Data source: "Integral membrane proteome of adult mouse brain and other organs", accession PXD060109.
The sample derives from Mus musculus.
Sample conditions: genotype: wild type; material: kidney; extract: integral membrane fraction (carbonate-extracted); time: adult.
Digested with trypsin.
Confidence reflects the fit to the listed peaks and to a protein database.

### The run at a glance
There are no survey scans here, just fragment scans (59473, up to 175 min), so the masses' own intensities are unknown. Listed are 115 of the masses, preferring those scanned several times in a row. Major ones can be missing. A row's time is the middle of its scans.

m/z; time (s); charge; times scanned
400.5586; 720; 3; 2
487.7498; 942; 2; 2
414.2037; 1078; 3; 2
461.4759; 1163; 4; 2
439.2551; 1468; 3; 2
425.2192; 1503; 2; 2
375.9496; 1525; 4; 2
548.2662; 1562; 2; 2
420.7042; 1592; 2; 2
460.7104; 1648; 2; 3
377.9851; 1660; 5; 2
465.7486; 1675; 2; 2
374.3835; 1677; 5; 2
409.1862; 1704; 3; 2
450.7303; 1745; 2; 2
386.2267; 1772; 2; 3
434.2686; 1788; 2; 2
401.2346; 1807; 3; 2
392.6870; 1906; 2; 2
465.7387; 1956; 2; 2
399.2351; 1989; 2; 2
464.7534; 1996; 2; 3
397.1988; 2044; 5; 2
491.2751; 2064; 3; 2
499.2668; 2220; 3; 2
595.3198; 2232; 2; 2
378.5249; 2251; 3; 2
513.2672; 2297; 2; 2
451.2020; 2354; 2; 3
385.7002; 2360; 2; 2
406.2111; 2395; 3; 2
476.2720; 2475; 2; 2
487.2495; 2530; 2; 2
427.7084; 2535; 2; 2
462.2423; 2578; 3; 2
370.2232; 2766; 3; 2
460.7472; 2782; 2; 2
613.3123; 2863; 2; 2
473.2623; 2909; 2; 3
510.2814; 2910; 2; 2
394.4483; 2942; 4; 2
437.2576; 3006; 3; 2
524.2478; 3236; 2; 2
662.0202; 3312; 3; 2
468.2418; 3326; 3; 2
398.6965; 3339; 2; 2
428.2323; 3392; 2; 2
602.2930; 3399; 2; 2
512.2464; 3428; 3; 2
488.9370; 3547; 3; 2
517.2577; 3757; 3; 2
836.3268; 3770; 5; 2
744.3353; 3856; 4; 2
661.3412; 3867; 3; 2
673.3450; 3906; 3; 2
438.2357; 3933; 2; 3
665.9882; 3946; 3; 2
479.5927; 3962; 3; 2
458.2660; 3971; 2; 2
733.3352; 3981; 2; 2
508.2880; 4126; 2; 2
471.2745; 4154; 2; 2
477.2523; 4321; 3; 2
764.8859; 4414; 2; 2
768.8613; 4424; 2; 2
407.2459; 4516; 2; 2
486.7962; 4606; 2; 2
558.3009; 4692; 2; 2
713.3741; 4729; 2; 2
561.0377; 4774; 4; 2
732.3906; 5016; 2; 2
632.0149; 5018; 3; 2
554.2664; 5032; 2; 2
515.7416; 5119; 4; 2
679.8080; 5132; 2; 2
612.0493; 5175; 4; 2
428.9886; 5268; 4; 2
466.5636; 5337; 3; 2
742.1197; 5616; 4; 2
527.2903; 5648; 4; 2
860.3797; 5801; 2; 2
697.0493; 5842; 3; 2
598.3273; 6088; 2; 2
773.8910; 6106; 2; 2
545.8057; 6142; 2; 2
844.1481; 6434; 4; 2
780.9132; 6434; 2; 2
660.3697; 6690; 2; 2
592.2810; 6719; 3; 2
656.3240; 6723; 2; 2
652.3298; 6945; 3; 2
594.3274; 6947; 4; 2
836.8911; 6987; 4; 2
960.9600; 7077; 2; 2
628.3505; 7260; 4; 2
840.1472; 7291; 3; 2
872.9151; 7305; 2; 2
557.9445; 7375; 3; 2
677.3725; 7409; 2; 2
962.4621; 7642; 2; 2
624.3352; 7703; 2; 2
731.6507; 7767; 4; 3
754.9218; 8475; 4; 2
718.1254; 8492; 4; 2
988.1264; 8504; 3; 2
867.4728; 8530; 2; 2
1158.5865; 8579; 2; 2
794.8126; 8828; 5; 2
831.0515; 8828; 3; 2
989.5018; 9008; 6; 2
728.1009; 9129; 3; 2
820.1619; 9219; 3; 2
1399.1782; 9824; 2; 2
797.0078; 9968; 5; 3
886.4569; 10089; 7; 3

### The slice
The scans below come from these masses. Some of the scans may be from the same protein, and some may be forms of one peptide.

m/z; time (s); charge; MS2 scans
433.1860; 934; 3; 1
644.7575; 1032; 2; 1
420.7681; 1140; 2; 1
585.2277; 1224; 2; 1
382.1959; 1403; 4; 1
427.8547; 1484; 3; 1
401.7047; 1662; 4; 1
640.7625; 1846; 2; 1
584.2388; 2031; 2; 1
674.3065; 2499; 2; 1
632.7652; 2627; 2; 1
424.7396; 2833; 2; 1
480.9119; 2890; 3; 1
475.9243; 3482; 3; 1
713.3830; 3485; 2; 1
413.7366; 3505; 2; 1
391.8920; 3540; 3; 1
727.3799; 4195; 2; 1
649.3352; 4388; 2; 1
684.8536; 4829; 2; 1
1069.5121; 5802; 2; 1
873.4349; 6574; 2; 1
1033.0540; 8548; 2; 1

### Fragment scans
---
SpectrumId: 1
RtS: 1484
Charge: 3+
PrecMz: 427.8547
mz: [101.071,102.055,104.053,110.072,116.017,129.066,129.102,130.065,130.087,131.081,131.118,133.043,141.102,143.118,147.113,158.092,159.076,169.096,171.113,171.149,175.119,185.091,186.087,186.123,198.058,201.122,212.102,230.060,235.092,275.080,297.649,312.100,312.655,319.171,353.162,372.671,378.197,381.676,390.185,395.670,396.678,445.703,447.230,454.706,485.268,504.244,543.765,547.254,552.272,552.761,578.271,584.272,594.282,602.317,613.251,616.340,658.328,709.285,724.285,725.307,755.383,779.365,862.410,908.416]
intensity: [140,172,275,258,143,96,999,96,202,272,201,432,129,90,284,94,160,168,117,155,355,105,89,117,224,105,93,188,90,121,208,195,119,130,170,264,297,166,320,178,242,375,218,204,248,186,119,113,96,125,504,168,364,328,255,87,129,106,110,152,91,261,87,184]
Top candidate: C[Carbamidomethyl]NVEGQC[Carbamidomethyl]MRK, 0.99
Peak labels:
101.071 → Q immonium
102.055 → E immonium
104.053 → M immonium
129.102 → y1-H2O
130.087 → y1-NH3
133.043 → a1
147.113 → y1
275.080 → b2
297.649 → y4²⁺
353.162 → y5-NH3²⁺
381.676 → y6-NH3²⁺
390.185 → y6²⁺
445.703 → y7-H2O²⁺
454.706 → y7²⁺
504.244 → y8²⁺
552.761 → y9-NH3²⁺
594.282 → y4
779.365 → y6
908.416 → y7
Likely co-fragmented peptide: MM[Oxidation]MQSGR, charge 2, m/z 428.68; its peaks: y1 175.119, y3 319.171, y4 447.230, y5 578.271, y6 725.307

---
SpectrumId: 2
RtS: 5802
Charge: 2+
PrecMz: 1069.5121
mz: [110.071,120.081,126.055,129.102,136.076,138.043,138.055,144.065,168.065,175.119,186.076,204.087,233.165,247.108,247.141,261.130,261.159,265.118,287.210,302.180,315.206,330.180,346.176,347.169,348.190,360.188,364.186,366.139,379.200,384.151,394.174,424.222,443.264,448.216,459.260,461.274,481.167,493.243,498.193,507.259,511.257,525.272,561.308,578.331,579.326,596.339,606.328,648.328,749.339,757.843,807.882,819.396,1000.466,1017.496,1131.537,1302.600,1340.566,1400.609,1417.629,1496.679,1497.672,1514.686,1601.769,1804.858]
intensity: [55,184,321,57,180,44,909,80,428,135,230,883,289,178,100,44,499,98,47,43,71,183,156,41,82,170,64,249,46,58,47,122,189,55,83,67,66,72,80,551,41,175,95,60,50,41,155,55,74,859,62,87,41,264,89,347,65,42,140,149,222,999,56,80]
Top candidate: FLYTVPN[Deamidated]GNNPTGNSLTGDR, 0.98
Peak labels:
120.081 → F immonium
136.076 → Y immonium
175.119 → y1
233.165 → a2
247.108 → internal YT-H2O
261.159 → b2
265.118 → internal YT
346.176 → internal YTV-H2O
347.169 → y3
364.186 → internal YTV
384.151 → internal PN[Deamidated]GN
424.222 → b3
448.216 → y4
498.193 → internal PN[Deamidated]GNN
507.259 → b4-H2O
525.272 → b4
606.328 → b5-H2O
648.328 → y6
749.339 → y15-NH3²⁺
757.843 → y15²⁺
819.396 → y8
1000.466 → y10-NH3
1017.496 → y10
1131.537 → y11
1302.600 → y13
1400.609 → y14-NH3
1417.629 → y14
1496.679 → y15-H2O
1497.672 → y15-NH3
1514.686 → y15

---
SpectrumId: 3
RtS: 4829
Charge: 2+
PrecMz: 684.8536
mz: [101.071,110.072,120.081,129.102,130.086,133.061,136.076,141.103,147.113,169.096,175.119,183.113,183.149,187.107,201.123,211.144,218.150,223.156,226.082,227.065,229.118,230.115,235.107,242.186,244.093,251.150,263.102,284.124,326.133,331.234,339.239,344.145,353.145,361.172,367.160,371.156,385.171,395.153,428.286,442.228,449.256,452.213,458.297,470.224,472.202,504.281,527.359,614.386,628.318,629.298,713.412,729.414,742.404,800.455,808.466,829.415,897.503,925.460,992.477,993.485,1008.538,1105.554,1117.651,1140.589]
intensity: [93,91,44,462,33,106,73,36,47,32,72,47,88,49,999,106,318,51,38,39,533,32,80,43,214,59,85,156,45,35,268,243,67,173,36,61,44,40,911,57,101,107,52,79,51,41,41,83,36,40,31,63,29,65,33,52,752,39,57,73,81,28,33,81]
Top candidate: DLDQPADSVPLKA, 0.99
Peak labels:
101.071 → Q immonium
141.103 → internal PA-CO
169.096 → internal PA
183.149 → internal PL-CO
187.107 → internal SV
201.123 → a2
211.144 → internal PL
218.150 → y2
229.118 → b2
242.186 → internal LK
244.093 → internal DQ
284.124 → internal PAD
326.133 → b3-H2O
331.234 → y3
339.239 → internal PLK
344.145 → b3
371.156 → internal PADS
428.286 → y4
449.256 → y9²⁺
470.224 → internal PADSV
472.202 → b4
504.281 → y10-H2O²⁺
527.359 → y5
614.386 → y6
729.414 → y7
800.455 → y8
897.503 → y9
1008.538 → y10-NH3
1140.589 → y11

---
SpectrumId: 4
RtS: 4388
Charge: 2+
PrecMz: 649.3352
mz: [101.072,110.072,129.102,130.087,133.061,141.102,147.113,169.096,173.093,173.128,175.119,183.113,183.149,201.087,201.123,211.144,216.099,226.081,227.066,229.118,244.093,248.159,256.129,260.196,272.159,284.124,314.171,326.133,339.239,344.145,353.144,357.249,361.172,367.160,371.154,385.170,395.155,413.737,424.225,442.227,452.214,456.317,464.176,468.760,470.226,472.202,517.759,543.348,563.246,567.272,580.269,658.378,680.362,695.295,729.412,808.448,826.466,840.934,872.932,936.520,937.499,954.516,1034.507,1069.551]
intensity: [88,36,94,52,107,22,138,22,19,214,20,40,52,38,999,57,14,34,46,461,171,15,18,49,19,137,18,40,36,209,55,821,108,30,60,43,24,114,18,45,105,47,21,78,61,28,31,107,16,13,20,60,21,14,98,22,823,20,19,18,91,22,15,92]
Against scan 3, this peptide measures about 71.04 Da lighter. Shared peaks include that scan's b2, b3 and b4. Moved by the same mass: that scan's y2 to 147.113 (y1 here), y3 to 260.196 (y2 here), y4 to 357.249 (y3 here), y5 to 456.317 (y4 here), y6 to 543.348 (y5 here).
Top candidate: DLDQPADSVPLK, 0.99
Peak labels:
101.072 → Q immonium
129.102 → y1-H2O
130.087 → y1-NH3
141.102 → internal PA-CO
147.113 → y1
169.096 → internal PA
183.149 → internal PL-CO
201.123 → a2
211.144 → internal PL
216.099 → internal DQ-CO
229.118 → b2
244.093 → internal DQ
260.196 → y2
284.124 → internal PAD
326.133 → b3-H2O
339.239 → y3-H2O
344.145 → b3
357.249 → y3
371.154 → internal PADS
413.737 → y8²⁺
456.317 → y4
468.760 → y9-H2O²⁺
470.226 → internal PADSV
472.202 → b4
543.348 → y5
658.378 → y6
729.412 → y7
808.448 → y8-H2O
826.466 → y8
936.520 → y9-H2O
937.499 → y9-NH3
954.516 → y9
1069.551 → y10

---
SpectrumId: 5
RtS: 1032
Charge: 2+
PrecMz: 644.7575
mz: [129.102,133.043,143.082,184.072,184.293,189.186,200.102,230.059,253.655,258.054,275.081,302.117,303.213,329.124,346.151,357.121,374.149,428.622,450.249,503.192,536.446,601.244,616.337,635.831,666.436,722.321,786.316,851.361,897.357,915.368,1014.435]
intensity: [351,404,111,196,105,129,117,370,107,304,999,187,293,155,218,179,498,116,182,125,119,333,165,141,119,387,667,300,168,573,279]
Against scan 1, the neutral mass is about 6.96 Da heavier. The peaks in common include scan 1's b2. Moved by the same mass: that scan's y4 to 601.244, y6 to 786.316, y7 to 915.368.
Top candidate: C[Carbamidomethyl]NVEGQC[Trioxidation]M[Oxidation]RK, 0.90
Peak labels:
129.102 → y1-H2O
133.043 → a1
258.054 → b2-NH3
275.081 → b2
303.213 → y2
346.151 → a3
357.121 → b3-NH3
374.149 → b3
450.249 → y3
503.192 → b4
601.244 → y4
722.321 → y6-CH4SO
786.316 → y6
897.357 → y7-H2O
915.368 → y7
1014.435 → y8

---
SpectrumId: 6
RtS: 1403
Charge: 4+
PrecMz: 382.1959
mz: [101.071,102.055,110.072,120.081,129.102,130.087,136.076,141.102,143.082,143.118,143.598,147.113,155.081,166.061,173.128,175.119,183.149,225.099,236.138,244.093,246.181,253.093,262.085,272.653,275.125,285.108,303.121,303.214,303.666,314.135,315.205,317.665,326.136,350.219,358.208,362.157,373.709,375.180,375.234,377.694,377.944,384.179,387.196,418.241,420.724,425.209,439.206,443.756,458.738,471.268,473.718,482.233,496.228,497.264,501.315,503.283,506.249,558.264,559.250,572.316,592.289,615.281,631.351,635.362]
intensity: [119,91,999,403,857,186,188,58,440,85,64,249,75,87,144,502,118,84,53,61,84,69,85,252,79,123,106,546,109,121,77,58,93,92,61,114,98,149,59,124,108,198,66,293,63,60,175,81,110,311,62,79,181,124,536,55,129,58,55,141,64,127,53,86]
Top candidate: [Formyl]-HHVLHDQNVDKR, 0.85
Peak labels:
101.071 → Q immonium
110.072 → H immonium
143.598 → y2-NH3²⁺
166.061 → b1
175.119 → y1
275.125 → a2
285.108 → b2-H2O
303.121 → b2
303.214 → y2
317.665 → b5-H2O²⁺
350.219 → internal HVL
375.180 → b6-H2O²⁺
377.694 → prec-H2O⁴⁺
377.944 → prec-NH3⁴⁺
384.179 → b6²⁺
418.241 → y3
439.206 → b7-H2O²⁺
496.228 → b8-H2O²⁺
497.264 → b4-H2O
506.249 → y8²⁺
631.351 → y5

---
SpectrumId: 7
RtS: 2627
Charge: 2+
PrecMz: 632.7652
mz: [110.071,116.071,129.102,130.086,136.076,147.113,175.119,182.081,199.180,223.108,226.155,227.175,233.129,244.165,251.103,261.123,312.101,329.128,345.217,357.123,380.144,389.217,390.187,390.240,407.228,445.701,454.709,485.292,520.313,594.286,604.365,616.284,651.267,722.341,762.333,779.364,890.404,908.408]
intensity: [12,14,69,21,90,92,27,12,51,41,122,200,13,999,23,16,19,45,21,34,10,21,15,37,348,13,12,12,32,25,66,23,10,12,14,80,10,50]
Against scan 1, this peptide measures about 17.03 Da lighter. Recurring here: that scan's y1, y4, y6, y6²⁺, y7 and y7²⁺.
Top candidate: C[Carbamidomethyl]N[Ammonia-loss]VEGQC[Carbamidomethyl]MRK, 0.75
Peak labels:
129.102 → y1-H2O
130.086 → y1-NH3
147.113 → y1
329.128 → a3
357.123 → b3
390.187 → y6²⁺
445.701 → y7-H2O²⁺
454.709 → y7²⁺
594.286 → y4
722.341 → y5
762.333 → y6-NH3
779.364 → y6
890.404 → y7-H2O
908.408 → y7

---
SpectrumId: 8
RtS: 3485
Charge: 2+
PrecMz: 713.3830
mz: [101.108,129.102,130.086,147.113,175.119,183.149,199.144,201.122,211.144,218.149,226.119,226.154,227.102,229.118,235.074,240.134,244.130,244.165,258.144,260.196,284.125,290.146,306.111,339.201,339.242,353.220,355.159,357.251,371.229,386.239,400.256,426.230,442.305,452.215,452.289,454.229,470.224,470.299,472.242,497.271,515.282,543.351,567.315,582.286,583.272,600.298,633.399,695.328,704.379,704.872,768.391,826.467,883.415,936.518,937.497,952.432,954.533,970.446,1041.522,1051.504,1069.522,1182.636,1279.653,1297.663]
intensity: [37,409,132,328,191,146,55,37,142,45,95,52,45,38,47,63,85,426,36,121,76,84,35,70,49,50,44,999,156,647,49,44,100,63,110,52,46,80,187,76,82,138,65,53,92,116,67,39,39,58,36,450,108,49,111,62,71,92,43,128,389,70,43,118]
Against scan 4, this peptide measures about 128.10 Da heavier. The peaks in common include scan 4's y1, y2, y3, y5, y8 and y9. Shifted by that mass: that scan's b3 to 472.242 (b4 here), b4 to 600.298 (b5 here).
Top candidate: KDLDQPADSVPLK, 0.99
Peak labels:
101.108 → a1
129.102 → y1-H2O
130.086 → y1-NH3
147.113 → y1
183.149 → internal PL-CO
201.122 → internal DL-CO
211.144 → internal PL
226.119 → b2-H2O
227.102 → b2-NH3
229.118 → internal DL
244.130 → b2
260.196 → y2
284.125 → internal PAD
339.201 → b3-H2O
339.242 → y3-H2O
357.251 → y3
454.229 → b4-H2O
470.224 → internal PADSV
472.242 → b4
543.351 → y5
582.286 → b5-H2O
583.272 → b5-NH3
600.298 → b5
704.379 → prec-H2O²⁺
704.872 → prec-NH3²⁺
768.391 → b7
826.467 → y8
883.415 → b8
936.518 → y9-H2O
937.497 → y9-NH3
952.432 → b9-H2O
954.533 → y9
970.446 → b9
1041.522 → a10
1051.504 → b10-H2O
1069.522 → b10
1182.636 → y11
1279.653 → b12
1297.663 → y12

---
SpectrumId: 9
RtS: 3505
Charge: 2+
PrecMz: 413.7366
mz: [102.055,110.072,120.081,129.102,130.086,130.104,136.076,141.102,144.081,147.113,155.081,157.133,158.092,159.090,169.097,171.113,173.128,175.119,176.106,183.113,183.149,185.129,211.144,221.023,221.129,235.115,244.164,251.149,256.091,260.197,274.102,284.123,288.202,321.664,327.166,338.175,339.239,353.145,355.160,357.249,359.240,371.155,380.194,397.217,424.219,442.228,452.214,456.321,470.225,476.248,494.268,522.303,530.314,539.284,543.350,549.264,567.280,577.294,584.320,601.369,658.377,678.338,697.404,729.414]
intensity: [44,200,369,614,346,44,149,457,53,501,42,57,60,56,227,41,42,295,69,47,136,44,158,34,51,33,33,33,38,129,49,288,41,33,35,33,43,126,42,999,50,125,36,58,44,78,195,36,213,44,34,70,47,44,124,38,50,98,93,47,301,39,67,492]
Relative to scan 4, this peptide measures about 471.20 Da lighter. The peaks in common include scan 4's y1, y2, y3, y4, y5, y6 and y7.
Top candidate: PADSVPLK, 0.99
Peak labels:
129.102 → y1-H2O
130.086 → y1-NH3
130.104 → y1-H2O isotope
141.102 → a2
147.113 → y1
169.097 → b2
183.149 → internal PL-CO
211.144 → internal PL
256.091 → internal ADS-H2O
260.197 → y2
274.102 → internal ADS
284.123 → b3
339.239 → y3-H2O
353.145 → b4-H2O
357.249 → y3
371.155 → b4
442.228 → a5
452.214 → b5-H2O
456.321 → y4
470.225 → b5
539.284 → a6
543.350 → y5
549.264 → b6-H2O
567.280 → b6
658.377 → y6
729.414 → y7

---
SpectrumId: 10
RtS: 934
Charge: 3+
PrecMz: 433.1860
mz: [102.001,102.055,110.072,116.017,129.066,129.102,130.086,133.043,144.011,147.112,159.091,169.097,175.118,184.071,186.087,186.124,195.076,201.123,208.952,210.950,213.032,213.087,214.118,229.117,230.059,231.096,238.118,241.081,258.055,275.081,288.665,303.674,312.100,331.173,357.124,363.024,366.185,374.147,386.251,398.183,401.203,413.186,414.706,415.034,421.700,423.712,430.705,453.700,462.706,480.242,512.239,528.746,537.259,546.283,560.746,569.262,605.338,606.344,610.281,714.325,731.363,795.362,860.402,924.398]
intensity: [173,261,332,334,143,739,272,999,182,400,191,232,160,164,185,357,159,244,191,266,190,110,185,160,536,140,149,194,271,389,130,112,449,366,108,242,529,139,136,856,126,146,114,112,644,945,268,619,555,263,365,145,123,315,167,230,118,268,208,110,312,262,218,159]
Against scan 5, this peptide measures about 9.04 Da heavier. Recurring here: that scan's b2 and b3. Shifted by that mass: that scan's y4 to 610.281, y6 to 795.362, y7 to 924.398.
Top candidate: C[Carbamidomethyl]NVEGQC[Carbamidomethyl]M[Oxidation]RK, 0.99
Peak labels:
102.055 → E immonium
129.102 → y1-H2O
130.086 → y1-NH3
133.043 → a1
147.112 → y1
258.055 → b2-NH3
275.081 → b2
357.124 → b3-NH3
366.185 → y6-CH4SO²⁺
374.147 → b3
386.251 → y3-CH4SO
398.183 → y6²⁺
430.705 → y7-CH4SO²⁺
453.700 → y7-H2O²⁺
462.706 → y7²⁺
480.242 → y8-CH4SO²⁺
512.239 → y8²⁺
537.259 → y9-CH4SO²⁺
546.283 → y4-CH4SO
560.746 → y9-NH3²⁺
569.262 → y9²⁺
610.281 → y4
731.363 → y6-CH4SO
795.362 → y6
860.402 → y7-CH4SO
924.398 → y7

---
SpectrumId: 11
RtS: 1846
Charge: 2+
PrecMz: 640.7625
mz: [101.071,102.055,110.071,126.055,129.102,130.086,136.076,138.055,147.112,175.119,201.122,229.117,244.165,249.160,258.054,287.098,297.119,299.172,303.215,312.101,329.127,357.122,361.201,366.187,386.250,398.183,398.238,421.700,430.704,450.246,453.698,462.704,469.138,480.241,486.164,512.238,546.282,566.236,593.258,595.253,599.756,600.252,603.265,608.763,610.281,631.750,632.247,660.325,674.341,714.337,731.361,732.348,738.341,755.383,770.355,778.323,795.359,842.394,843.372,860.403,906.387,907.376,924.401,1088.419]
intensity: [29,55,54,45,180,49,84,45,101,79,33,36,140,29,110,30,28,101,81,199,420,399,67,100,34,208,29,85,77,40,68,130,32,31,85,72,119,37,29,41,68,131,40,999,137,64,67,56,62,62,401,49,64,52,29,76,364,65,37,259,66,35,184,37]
Against scan 10, this peptide measures about 17.03 Da lighter. Shared peaks include that scan's y1, y4, y6, y6²⁺, y7, y7²⁺ and y8²⁺. Shifted by that mass: that scan's b2 to 258.054, b3 to 357.122.
Top candidate: C[Carbamidomethyl]N[Ammonia-loss]VEGQC[Carbamidomethyl]M[Oxidation]RK, 0.90
Peak labels:
101.071 → Q immonium
102.055 → E immonium
129.102 → y1-H2O
130.086 → y1-NH3
147.112 → y1
201.122 → internal VE-CO
229.117 → internal VE
258.054 → b2
303.215 → y2
329.127 → a3
357.122 → b3
366.187 → y6-CH4SO²⁺
386.250 → y3-CH4SO
398.183 → y6²⁺
430.704 → y7-CH4SO²⁺
450.246 → y3
453.698 → y7-H2O²⁺
462.704 → y7²⁺
469.138 → b4-NH3
480.241 → y8-CH4SO²⁺
486.164 → b4
512.238 → y8²⁺
546.282 → y4-CH4SO
593.258 → y4-NH3
608.763 → prec-CH4SO²⁺
610.281 → y4
631.750 → prec-H2O²⁺
632.247 → prec-NH3²⁺
674.341 → y5-CH4SO
731.361 → y6-CH4SO
738.341 → y5
795.359 → y6
860.403 → y7-CH4SO
906.387 → y7-H2O
907.376 → y7-NH3
924.401 → y7

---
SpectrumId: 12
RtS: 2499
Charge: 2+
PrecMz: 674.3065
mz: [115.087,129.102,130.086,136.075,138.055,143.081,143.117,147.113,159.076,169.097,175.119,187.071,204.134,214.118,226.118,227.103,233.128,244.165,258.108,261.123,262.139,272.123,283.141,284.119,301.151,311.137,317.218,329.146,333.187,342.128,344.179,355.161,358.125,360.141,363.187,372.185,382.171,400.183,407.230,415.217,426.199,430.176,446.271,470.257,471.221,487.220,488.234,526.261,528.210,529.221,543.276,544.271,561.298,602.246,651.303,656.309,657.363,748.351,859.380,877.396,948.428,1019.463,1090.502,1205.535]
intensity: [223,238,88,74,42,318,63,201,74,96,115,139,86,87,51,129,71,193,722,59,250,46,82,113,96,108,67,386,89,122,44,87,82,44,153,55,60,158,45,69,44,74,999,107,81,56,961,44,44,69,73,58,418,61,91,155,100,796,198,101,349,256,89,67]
Top candidate: AADAAAEPYPEDK, 0.99
Peak labels:
115.087 → a2
129.102 → y1-H2O
130.086 → y1-NH3
136.075 → Y immonium
143.081 → b2
147.113 → y1
159.076 → internal AD-CO
187.071 → internal AD
214.118 → internal AAA
227.103 → internal EP
233.128 → internal PY-CO
258.108 → b3
261.123 → internal PY
262.139 → y2
272.123 → internal AAE
301.151 → a4
311.137 → b4-H2O
329.146 → b4
342.128 → internal PED
372.185 → a5
382.171 → b5-H2O
400.183 → b5
471.221 → b6
487.220 → internal EPYP
488.234 → y4
602.246 → internal PYPED
651.303 → y5
748.351 → y6
859.380 → y7-H2O
877.396 → y7
948.428 → y8
1019.463 → y9
1090.502 → y10
1205.535 → y11

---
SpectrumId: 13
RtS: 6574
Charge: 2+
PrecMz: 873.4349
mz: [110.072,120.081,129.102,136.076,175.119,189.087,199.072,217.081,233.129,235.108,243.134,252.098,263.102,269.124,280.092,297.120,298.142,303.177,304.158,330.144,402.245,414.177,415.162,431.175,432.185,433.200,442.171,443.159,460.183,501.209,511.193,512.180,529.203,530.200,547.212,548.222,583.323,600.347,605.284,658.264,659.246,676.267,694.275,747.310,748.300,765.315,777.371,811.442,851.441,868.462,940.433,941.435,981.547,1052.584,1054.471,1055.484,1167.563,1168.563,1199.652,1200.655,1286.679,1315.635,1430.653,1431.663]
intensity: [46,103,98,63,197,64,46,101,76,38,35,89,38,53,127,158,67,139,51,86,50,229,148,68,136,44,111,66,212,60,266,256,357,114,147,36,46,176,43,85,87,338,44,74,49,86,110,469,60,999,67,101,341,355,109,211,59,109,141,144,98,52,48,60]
Top candidate: [Formyl]-NGPYSFALGPNPTVQR, 0.85
Peak labels:
120.081 → F immonium
136.076 → Y immonium
175.119 → y1
235.108 → internal SF
269.124 → a3
280.092 → b3-NH3
297.120 → b3
303.177 → y2
402.245 → y3
432.185 → a4
442.171 → b4-H2O
443.159 → b4-NH3
460.183 → b4
529.203 → b5-H2O
547.212 → b5
583.323 → y5-NH3
600.347 → y5
676.267 → b6-H2O
747.310 → b7-H2O
765.315 → b7
811.442 → y7
851.441 → y8-NH3
868.462 → y8
981.547 → y9
1052.584 → y10
1199.652 → y11
1200.655 → y11 isotope
1286.679 → y12

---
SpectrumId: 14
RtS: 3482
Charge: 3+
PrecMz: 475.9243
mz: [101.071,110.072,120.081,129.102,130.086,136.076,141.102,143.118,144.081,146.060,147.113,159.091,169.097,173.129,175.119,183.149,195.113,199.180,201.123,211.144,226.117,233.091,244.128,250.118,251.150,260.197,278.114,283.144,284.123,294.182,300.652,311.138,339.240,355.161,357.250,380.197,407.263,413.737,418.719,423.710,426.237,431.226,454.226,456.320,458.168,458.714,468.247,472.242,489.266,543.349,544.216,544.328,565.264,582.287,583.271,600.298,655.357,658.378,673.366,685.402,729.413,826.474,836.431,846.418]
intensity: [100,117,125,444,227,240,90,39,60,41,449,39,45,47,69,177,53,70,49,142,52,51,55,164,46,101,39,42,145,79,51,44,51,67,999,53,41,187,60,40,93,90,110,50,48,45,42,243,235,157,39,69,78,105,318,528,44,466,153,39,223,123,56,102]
Same neutral mass as scan 8, in a different charge state and at about the same time. The peaks in common include that scan's b2, b4, b5, y1, y2, y3, y5 and y8.
Top candidate: KDLDQPADSVPLK, 0.99
Peak labels:
101.071 → Q immonium
129.102 → y1-H2O
130.086 → y1-NH3
141.102 → internal PA-CO
147.113 → y1
169.097 → internal PA
183.149 → internal PL-CO
211.144 → internal PL
226.117 → b2-H2O
244.128 → b2
260.197 → y2
284.123 → internal PAD
300.652 → b5²⁺
339.240 → y3-H2O
357.250 → y3
413.737 → y8²⁺
454.226 → b4-H2O
456.320 → y4
472.242 → b4
543.349 → y5
582.287 → b5-H2O
583.271 → b5-NH3
600.298 → b5
658.378 → y6
729.413 → y7
826.474 → y8
Likely co-fragmented peptide: NYEHLFK, charge 2, m/z 475.74; its peaks: b2 278.114, y2 294.182, y3 407.263, b4 544.216, y4 544.328, y5 673.366, y6 836.431

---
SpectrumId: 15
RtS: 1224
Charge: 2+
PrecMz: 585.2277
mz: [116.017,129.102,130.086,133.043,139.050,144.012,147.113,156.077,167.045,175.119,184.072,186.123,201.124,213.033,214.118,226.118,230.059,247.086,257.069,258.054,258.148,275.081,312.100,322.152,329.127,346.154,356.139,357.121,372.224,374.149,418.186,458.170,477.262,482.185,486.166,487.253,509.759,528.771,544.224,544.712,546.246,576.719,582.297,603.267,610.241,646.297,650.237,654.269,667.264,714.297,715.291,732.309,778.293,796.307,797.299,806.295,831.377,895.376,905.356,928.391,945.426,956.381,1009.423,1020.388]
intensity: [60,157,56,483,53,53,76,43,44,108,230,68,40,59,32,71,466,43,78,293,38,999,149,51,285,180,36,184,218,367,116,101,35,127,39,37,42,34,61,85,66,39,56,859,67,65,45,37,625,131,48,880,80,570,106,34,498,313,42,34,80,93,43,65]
Relative to scan 10, this peptide measures about 128.10 Da lighter. Recurring here: scan 10's b2 and b3. Shifted by that mass: that scan's y4 to 482.185 (y3 here), y6 to 667.264 (y5 here), y7 to 796.307 (y6 here).
Top candidate: C[Carbamidomethyl]NVEGQC[Carbamidomethyl]M[Oxidation]R, 0.99
Peak labels:
133.043 → a1
175.119 → y1
186.123 → internal NV-CO
214.118 → internal NV
247.086 → a2
257.069 → b2-H2O
258.054 → b2-NH3
275.081 → b2
322.152 → y2
346.154 → a3
356.139 → b3-H2O
357.121 → b3-NH3
374.149 → b3
418.186 → y3-CH4SO
482.185 → y3
486.166 → b4-NH3
546.246 → y4-CH4SO
576.719 → prec-NH3²⁺
603.267 → y5-CH4SO
610.241 → y4
650.237 → y5-NH3
667.264 → y5
732.309 → y6-CH4SO
778.293 → y6-H2O
796.307 → y6
831.377 → y7-CH4SO
895.376 → y7
945.426 → y8-CH4SO
1009.423 → y8

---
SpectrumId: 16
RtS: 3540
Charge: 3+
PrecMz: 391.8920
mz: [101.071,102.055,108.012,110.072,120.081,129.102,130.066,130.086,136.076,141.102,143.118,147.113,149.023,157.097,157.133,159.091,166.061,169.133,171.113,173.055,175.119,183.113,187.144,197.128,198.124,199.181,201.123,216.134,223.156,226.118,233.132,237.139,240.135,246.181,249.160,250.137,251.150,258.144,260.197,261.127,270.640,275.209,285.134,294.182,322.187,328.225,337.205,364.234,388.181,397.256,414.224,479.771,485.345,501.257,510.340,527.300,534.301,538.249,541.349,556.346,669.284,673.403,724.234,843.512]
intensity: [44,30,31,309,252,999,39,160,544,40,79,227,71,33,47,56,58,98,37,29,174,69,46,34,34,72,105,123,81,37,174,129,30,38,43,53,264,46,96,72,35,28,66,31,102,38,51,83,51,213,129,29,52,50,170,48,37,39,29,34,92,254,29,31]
Top candidate: DKEKYLHLK, 0.99
Peak labels:
102.055 → E immonium
110.072 → H immonium
129.102 → y1-H2O
130.086 → y1-NH3
136.076 → Y immonium
147.113 → y1
216.134 → a2
226.118 → b2-H2O
260.197 → y2
337.205 → y5²⁺
364.234 → internal LHL
397.256 → y3
510.340 → y4
527.300 → internal YLHL
673.403 → y5

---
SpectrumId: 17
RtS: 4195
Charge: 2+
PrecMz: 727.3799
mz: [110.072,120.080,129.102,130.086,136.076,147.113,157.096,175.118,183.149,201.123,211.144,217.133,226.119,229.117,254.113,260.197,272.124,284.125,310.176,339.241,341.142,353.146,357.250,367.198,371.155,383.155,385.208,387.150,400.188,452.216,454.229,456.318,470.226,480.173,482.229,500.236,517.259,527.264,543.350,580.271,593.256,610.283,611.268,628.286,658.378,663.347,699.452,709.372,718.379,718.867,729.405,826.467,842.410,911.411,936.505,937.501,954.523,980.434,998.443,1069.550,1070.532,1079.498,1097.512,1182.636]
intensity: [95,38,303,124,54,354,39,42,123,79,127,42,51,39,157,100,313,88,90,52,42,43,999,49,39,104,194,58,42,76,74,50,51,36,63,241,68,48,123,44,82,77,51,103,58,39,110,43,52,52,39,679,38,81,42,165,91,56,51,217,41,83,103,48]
Against scan 8, the neutral mass is about 27.99 Da heavier. Shared peaks include scan 8's y1, y2, y3, y5, y8, y9 and y11. Moved by the same mass: scan 8's b2 to 272.124, b4 to 500.236, b8 to 911.411, b9 to 998.443, b10 to 1097.512.
Top candidate: [Formyl]-KDLDQPADSVPLK, 0.90
Peak labels:
129.102 → a1
130.086 → y1-NH3
147.113 → y1
157.096 → b1
183.149 → internal PL-CO
201.123 → internal DL-CO
211.144 → internal PL
226.119 → internal QP
229.117 → internal DL
254.113 → b2-H2O
260.197 → y2
272.124 → b2
284.125 → internal PAD
339.241 → y3-H2O
357.250 → y3
367.198 → b3-H2O
371.155 → internal PADS
385.208 → b3
454.229 → internal LDQP
456.318 → y4
470.226 → internal PADSV
482.229 → b4-H2O
500.236 → b4
543.350 → y5
610.283 → b5-H2O
611.268 → b5-NH3
658.378 → y6
718.379 → prec-H2O²⁺
718.867 → prec-NH3²⁺
826.467 → y8
911.411 → b8
937.501 → y9-NH3
954.523 → y9
980.434 → b9-H2O
998.443 → b9
1069.550 → y10
1079.498 → b10-H2O
1097.512 → b10
1182.636 → y11

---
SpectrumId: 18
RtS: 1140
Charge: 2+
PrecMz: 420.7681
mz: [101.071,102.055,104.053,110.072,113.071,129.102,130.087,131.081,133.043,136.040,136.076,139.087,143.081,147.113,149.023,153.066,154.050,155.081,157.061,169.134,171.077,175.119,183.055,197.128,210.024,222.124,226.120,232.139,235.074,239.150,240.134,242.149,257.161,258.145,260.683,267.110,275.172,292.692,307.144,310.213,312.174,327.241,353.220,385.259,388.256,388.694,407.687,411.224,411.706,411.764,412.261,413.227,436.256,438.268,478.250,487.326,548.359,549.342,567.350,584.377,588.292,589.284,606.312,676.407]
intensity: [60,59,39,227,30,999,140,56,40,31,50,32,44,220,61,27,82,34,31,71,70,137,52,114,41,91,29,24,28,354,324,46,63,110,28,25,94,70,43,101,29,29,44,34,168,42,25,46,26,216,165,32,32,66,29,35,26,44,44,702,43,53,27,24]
Top candidate: QKPVLQK, 0.99
Peak labels:
101.071 → a1
129.102 → y1-H2O
130.087 → y1-NH3
147.113 → y1
169.134 → internal PV-CO
197.128 → internal PV
239.150 → b2-H2O
240.134 → b2-NH3
242.149 → internal LQ
257.161 → b2
258.145 → y2-NH3
275.172 → y2
292.692 → y5²⁺
310.213 → internal PVL
388.256 → y3
411.764 → prec-H2O²⁺
436.256 → b4-NH3
438.268 → internal PVLQ
487.326 → y4
548.359 → b5-H2O
549.342 → b5-NH3
567.350 → y5-NH3
584.377 → y5

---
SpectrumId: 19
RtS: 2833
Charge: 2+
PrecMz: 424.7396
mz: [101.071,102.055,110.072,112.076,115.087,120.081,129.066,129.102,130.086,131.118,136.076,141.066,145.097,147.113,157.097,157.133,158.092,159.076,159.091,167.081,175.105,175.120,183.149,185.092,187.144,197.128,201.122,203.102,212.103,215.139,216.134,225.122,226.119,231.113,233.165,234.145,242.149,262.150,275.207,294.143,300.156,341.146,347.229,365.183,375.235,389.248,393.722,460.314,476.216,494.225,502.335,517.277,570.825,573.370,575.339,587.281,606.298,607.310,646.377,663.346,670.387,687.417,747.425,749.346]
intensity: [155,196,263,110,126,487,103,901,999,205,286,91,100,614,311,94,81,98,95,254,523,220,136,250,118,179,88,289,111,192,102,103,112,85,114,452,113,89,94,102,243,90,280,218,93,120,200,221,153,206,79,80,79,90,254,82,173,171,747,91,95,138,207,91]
Top candidate: TTADILSK, 0.99
Peak labels:
129.102 → y1-H2O
130.086 → y1-NH3
147.113 → y1
175.105 → a2
185.092 → b2-H2O
203.102 → b2
216.134 → y2-H2O
234.145 → y2
300.156 → internal ADI
347.229 → y3
460.314 → y4
575.339 → y5
646.377 → y6
747.425 → y7
Likely co-fragmented peptide: LQQTLNALNKK, charge 3, m/z 424.25; its peaks: b2 242.149, y2 275.207, y3 389.248, y4 502.335, y5 573.370, y6 687.417

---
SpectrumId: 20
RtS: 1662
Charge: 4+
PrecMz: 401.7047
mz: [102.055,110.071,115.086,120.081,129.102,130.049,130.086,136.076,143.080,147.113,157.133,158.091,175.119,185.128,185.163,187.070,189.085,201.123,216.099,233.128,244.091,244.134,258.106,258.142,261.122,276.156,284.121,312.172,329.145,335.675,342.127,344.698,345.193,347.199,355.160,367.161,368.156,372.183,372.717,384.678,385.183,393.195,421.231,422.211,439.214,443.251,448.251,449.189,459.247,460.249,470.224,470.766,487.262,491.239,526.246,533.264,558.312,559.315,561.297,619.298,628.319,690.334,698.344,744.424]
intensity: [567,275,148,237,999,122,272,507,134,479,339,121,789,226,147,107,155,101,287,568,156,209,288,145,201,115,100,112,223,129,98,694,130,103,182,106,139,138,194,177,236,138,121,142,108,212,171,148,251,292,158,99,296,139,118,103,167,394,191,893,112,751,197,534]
Compared with scan 12, the neutral mass is about 256.19 Da heavier. Shared peaks include that scan's b2, b3, b4 and y1. Shifted by that mass: scan 12's y4 to 744.424 (y6 here).
Top candidate: AADAAAEPYPEDKKK, 0.90
Peak labels:
102.055 → E immonium
115.086 → a2
129.102 → y1-H2O
130.086 → y1-NH3
136.076 → Y immonium
143.080 → b2
147.113 → y1
258.106 → b3
329.145 → b4
372.717 → y6²⁺
744.424 → y6

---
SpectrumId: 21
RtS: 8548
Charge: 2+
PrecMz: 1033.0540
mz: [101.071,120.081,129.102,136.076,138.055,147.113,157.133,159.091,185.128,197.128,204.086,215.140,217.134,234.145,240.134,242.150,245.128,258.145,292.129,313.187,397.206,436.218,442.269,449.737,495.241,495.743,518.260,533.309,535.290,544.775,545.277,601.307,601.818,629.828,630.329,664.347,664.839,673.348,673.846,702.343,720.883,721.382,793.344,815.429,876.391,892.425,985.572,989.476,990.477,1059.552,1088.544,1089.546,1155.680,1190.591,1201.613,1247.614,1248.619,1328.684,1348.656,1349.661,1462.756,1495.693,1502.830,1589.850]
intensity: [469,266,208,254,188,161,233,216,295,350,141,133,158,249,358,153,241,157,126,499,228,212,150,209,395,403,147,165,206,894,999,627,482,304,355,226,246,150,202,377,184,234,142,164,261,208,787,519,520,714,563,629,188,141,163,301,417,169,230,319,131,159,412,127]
Top candidate: ALQYSPSYGIPELLSWLK, 0.90
Peak labels:
101.071 → Q immonium
129.102 → y1-H2O
136.076 → Y immonium
147.113 → y1
157.133 → a2
159.091 → W immonium
185.128 → b2
313.187 → b3
397.206 → internal GIPE
518.260 → internal PSYGI
533.309 → y4
545.277 → b5-H2O
892.425 → b8-H2O
985.572 → y8
1155.680 → y10
1502.830 → y13
1589.850 → y14

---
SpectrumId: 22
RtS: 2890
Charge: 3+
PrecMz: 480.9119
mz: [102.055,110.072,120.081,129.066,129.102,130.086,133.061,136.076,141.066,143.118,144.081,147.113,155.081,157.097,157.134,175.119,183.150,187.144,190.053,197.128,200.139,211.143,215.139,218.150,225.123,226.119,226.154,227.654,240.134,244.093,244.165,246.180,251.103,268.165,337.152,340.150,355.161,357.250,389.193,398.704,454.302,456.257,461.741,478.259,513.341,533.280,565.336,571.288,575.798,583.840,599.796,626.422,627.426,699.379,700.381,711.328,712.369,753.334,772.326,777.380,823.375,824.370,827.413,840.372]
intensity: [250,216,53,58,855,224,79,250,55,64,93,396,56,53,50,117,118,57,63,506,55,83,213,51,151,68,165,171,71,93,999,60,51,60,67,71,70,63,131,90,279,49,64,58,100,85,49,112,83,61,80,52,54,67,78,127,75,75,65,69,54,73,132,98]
Top candidate: ELDQKDEEPLPK, 0.99
Peak labels:
102.055 → a1
129.102 → y1-H2O
130.086 → y1-NH3
147.113 → y1
183.150 → internal PL-CO
211.143 → internal PL
215.139 → a2
225.123 → b2-H2O
226.154 → y2-H2O
227.654 → y4²⁺
244.093 → internal DQ
244.165 → y2
340.150 → b3-H2O
357.250 → y3
454.302 → y4
478.259 → y8²⁺
533.280 → y9-H2O²⁺
565.336 → y5-H2O
599.796 → y10²⁺
711.328 → b6-H2O
827.413 → y7
840.372 → b7-H2O
Likely co-fragmented peptide: RAVEDKNIGPLVK, charge 3, m/z 480.28; its peaks: y2 246.180, b4 456.257, y5 513.341, y6 626.422, b6 699.379

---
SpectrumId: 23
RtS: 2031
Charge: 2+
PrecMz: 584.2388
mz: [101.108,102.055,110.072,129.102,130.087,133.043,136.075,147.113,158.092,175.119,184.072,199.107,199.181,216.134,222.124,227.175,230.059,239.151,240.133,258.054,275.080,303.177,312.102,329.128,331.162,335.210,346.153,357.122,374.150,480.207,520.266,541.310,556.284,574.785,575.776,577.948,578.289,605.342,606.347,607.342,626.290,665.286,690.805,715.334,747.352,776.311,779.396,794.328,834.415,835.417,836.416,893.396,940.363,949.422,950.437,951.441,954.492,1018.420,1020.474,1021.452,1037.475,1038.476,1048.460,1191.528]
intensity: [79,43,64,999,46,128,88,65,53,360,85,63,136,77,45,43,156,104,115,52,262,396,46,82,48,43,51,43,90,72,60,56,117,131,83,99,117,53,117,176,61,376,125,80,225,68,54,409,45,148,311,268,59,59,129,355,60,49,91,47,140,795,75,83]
Compared with scan 15, the neutral mass is about 1.98 Da lighter. Recurring here: scan 15's b2, b3 and y1. Moved by the same mass: scan 15's y3 to 480.207, y5 to 665.286, y6 to 794.328, y7 to 893.396.
Top candidate: C[Carbamidomethyl]NVEGQC[Propionamide]MR, 0.75
Peak labels:
102.055 → E immonium
133.043 → a1
158.092 → y1-NH3
175.119 → y1
258.054 → b2-NH3
275.080 → b2
346.153 → a3
357.122 → b3-NH3
374.150 → b3
480.207 → y3
665.286 → y5
776.311 → y6-H2O
794.328 → y6
893.396 → y7

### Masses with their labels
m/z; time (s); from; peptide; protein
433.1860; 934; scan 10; C[Carbamidomethyl]NVEGQC[Carbamidomethyl]M[Oxidation]RK; Cdh16
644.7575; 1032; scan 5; C[Carbamidomethyl]NVEGQC[Trioxidation]M[Oxidation]RK; Cdh16
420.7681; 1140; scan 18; QKPVLQK; Ogdh
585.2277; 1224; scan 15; C[Carbamidomethyl]NVEGQC[Carbamidomethyl]M[Oxidation]R; Cdh16
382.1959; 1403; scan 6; [Formyl]-HHVLHDQNVDKR; Ogdh
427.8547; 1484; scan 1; C[Carbamidomethyl]NVEGQC[Carbamidomethyl]MRK; Cdh16
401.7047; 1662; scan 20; AADAAAEPYPEDKKK; Micu1
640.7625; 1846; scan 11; C[Carbamidomethyl]N[Ammonia-loss]VEGQC[Carbamidomethyl]M[Oxidation]RK; Cdh16
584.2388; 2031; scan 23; C[Carbamidomethyl]NVEGQC[Propionamide]MR (uncertain); Cdh16, if the peptide is right
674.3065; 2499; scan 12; AADAAAEPYPEDK; Micu1
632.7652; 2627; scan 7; C[Carbamidomethyl]N[Ammonia-loss]VEGQC[Carbamidomethyl]MRK (uncertain); Cdh16, if the peptide is right
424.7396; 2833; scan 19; TTADILSK; Aadat
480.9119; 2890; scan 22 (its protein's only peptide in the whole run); ELDQKDEEPLPK; Slc16a12 (rests on one peptide)
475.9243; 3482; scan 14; KDLDQPADSVPLK; Cdh16
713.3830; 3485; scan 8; KDLDQPADSVPLK; Cdh16
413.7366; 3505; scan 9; PADSVPLK; Cdh16
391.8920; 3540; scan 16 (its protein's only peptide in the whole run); DKEKYLHLK; Efcab9 (rests on one peptide)
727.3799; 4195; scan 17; [Formyl]-KDLDQPADSVPLK; Cdh16
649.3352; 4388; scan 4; DLDQPADSVPLK; Cdh16
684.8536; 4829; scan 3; DLDQPADSVPLKA; Cdh16
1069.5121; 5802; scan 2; FLYTVPN[Deamidated]GNNPTGNSLTGDR; Aadat
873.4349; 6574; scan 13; [Formyl]-NGPYSFALGPNPTVQR; Cdh16
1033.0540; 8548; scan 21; ALQYSPSYGIPELLSWLK; Aadat

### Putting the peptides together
- Scans 1, 3, 4, 5, 8, 9, 10, 11, 13, 14, 15 and 17: 7 peptides of Cadherin-16 (Cdh16, O88338). These scans cover residues 701-716, 766-775 and 815-828 of its 830 residues. Scans 7 and 23 may belong here too.
- Scans 2, 19 and 21: 3 peptides of Kynurenine/alpha-aminoadipate aminotransferase, mitochondrial (Aadat, Q9WVM8). These scans cover residues 21-28, 71-88 and 193-212 of its 425 residues.
- Scans 6 and 18: 2 peptides of 2-oxoglutarate dehydrogenase complex component E1 (Ogdh, Q60597). These scans cover residues 533-539 and 687-698 of its 1023 residues.
- Scans 12 and 20: 2 peptides of Calcium uptake protein 1, mitochondrial (Micu1, Q8VCX5). These scans cover residues 89-103 of its 477 residues.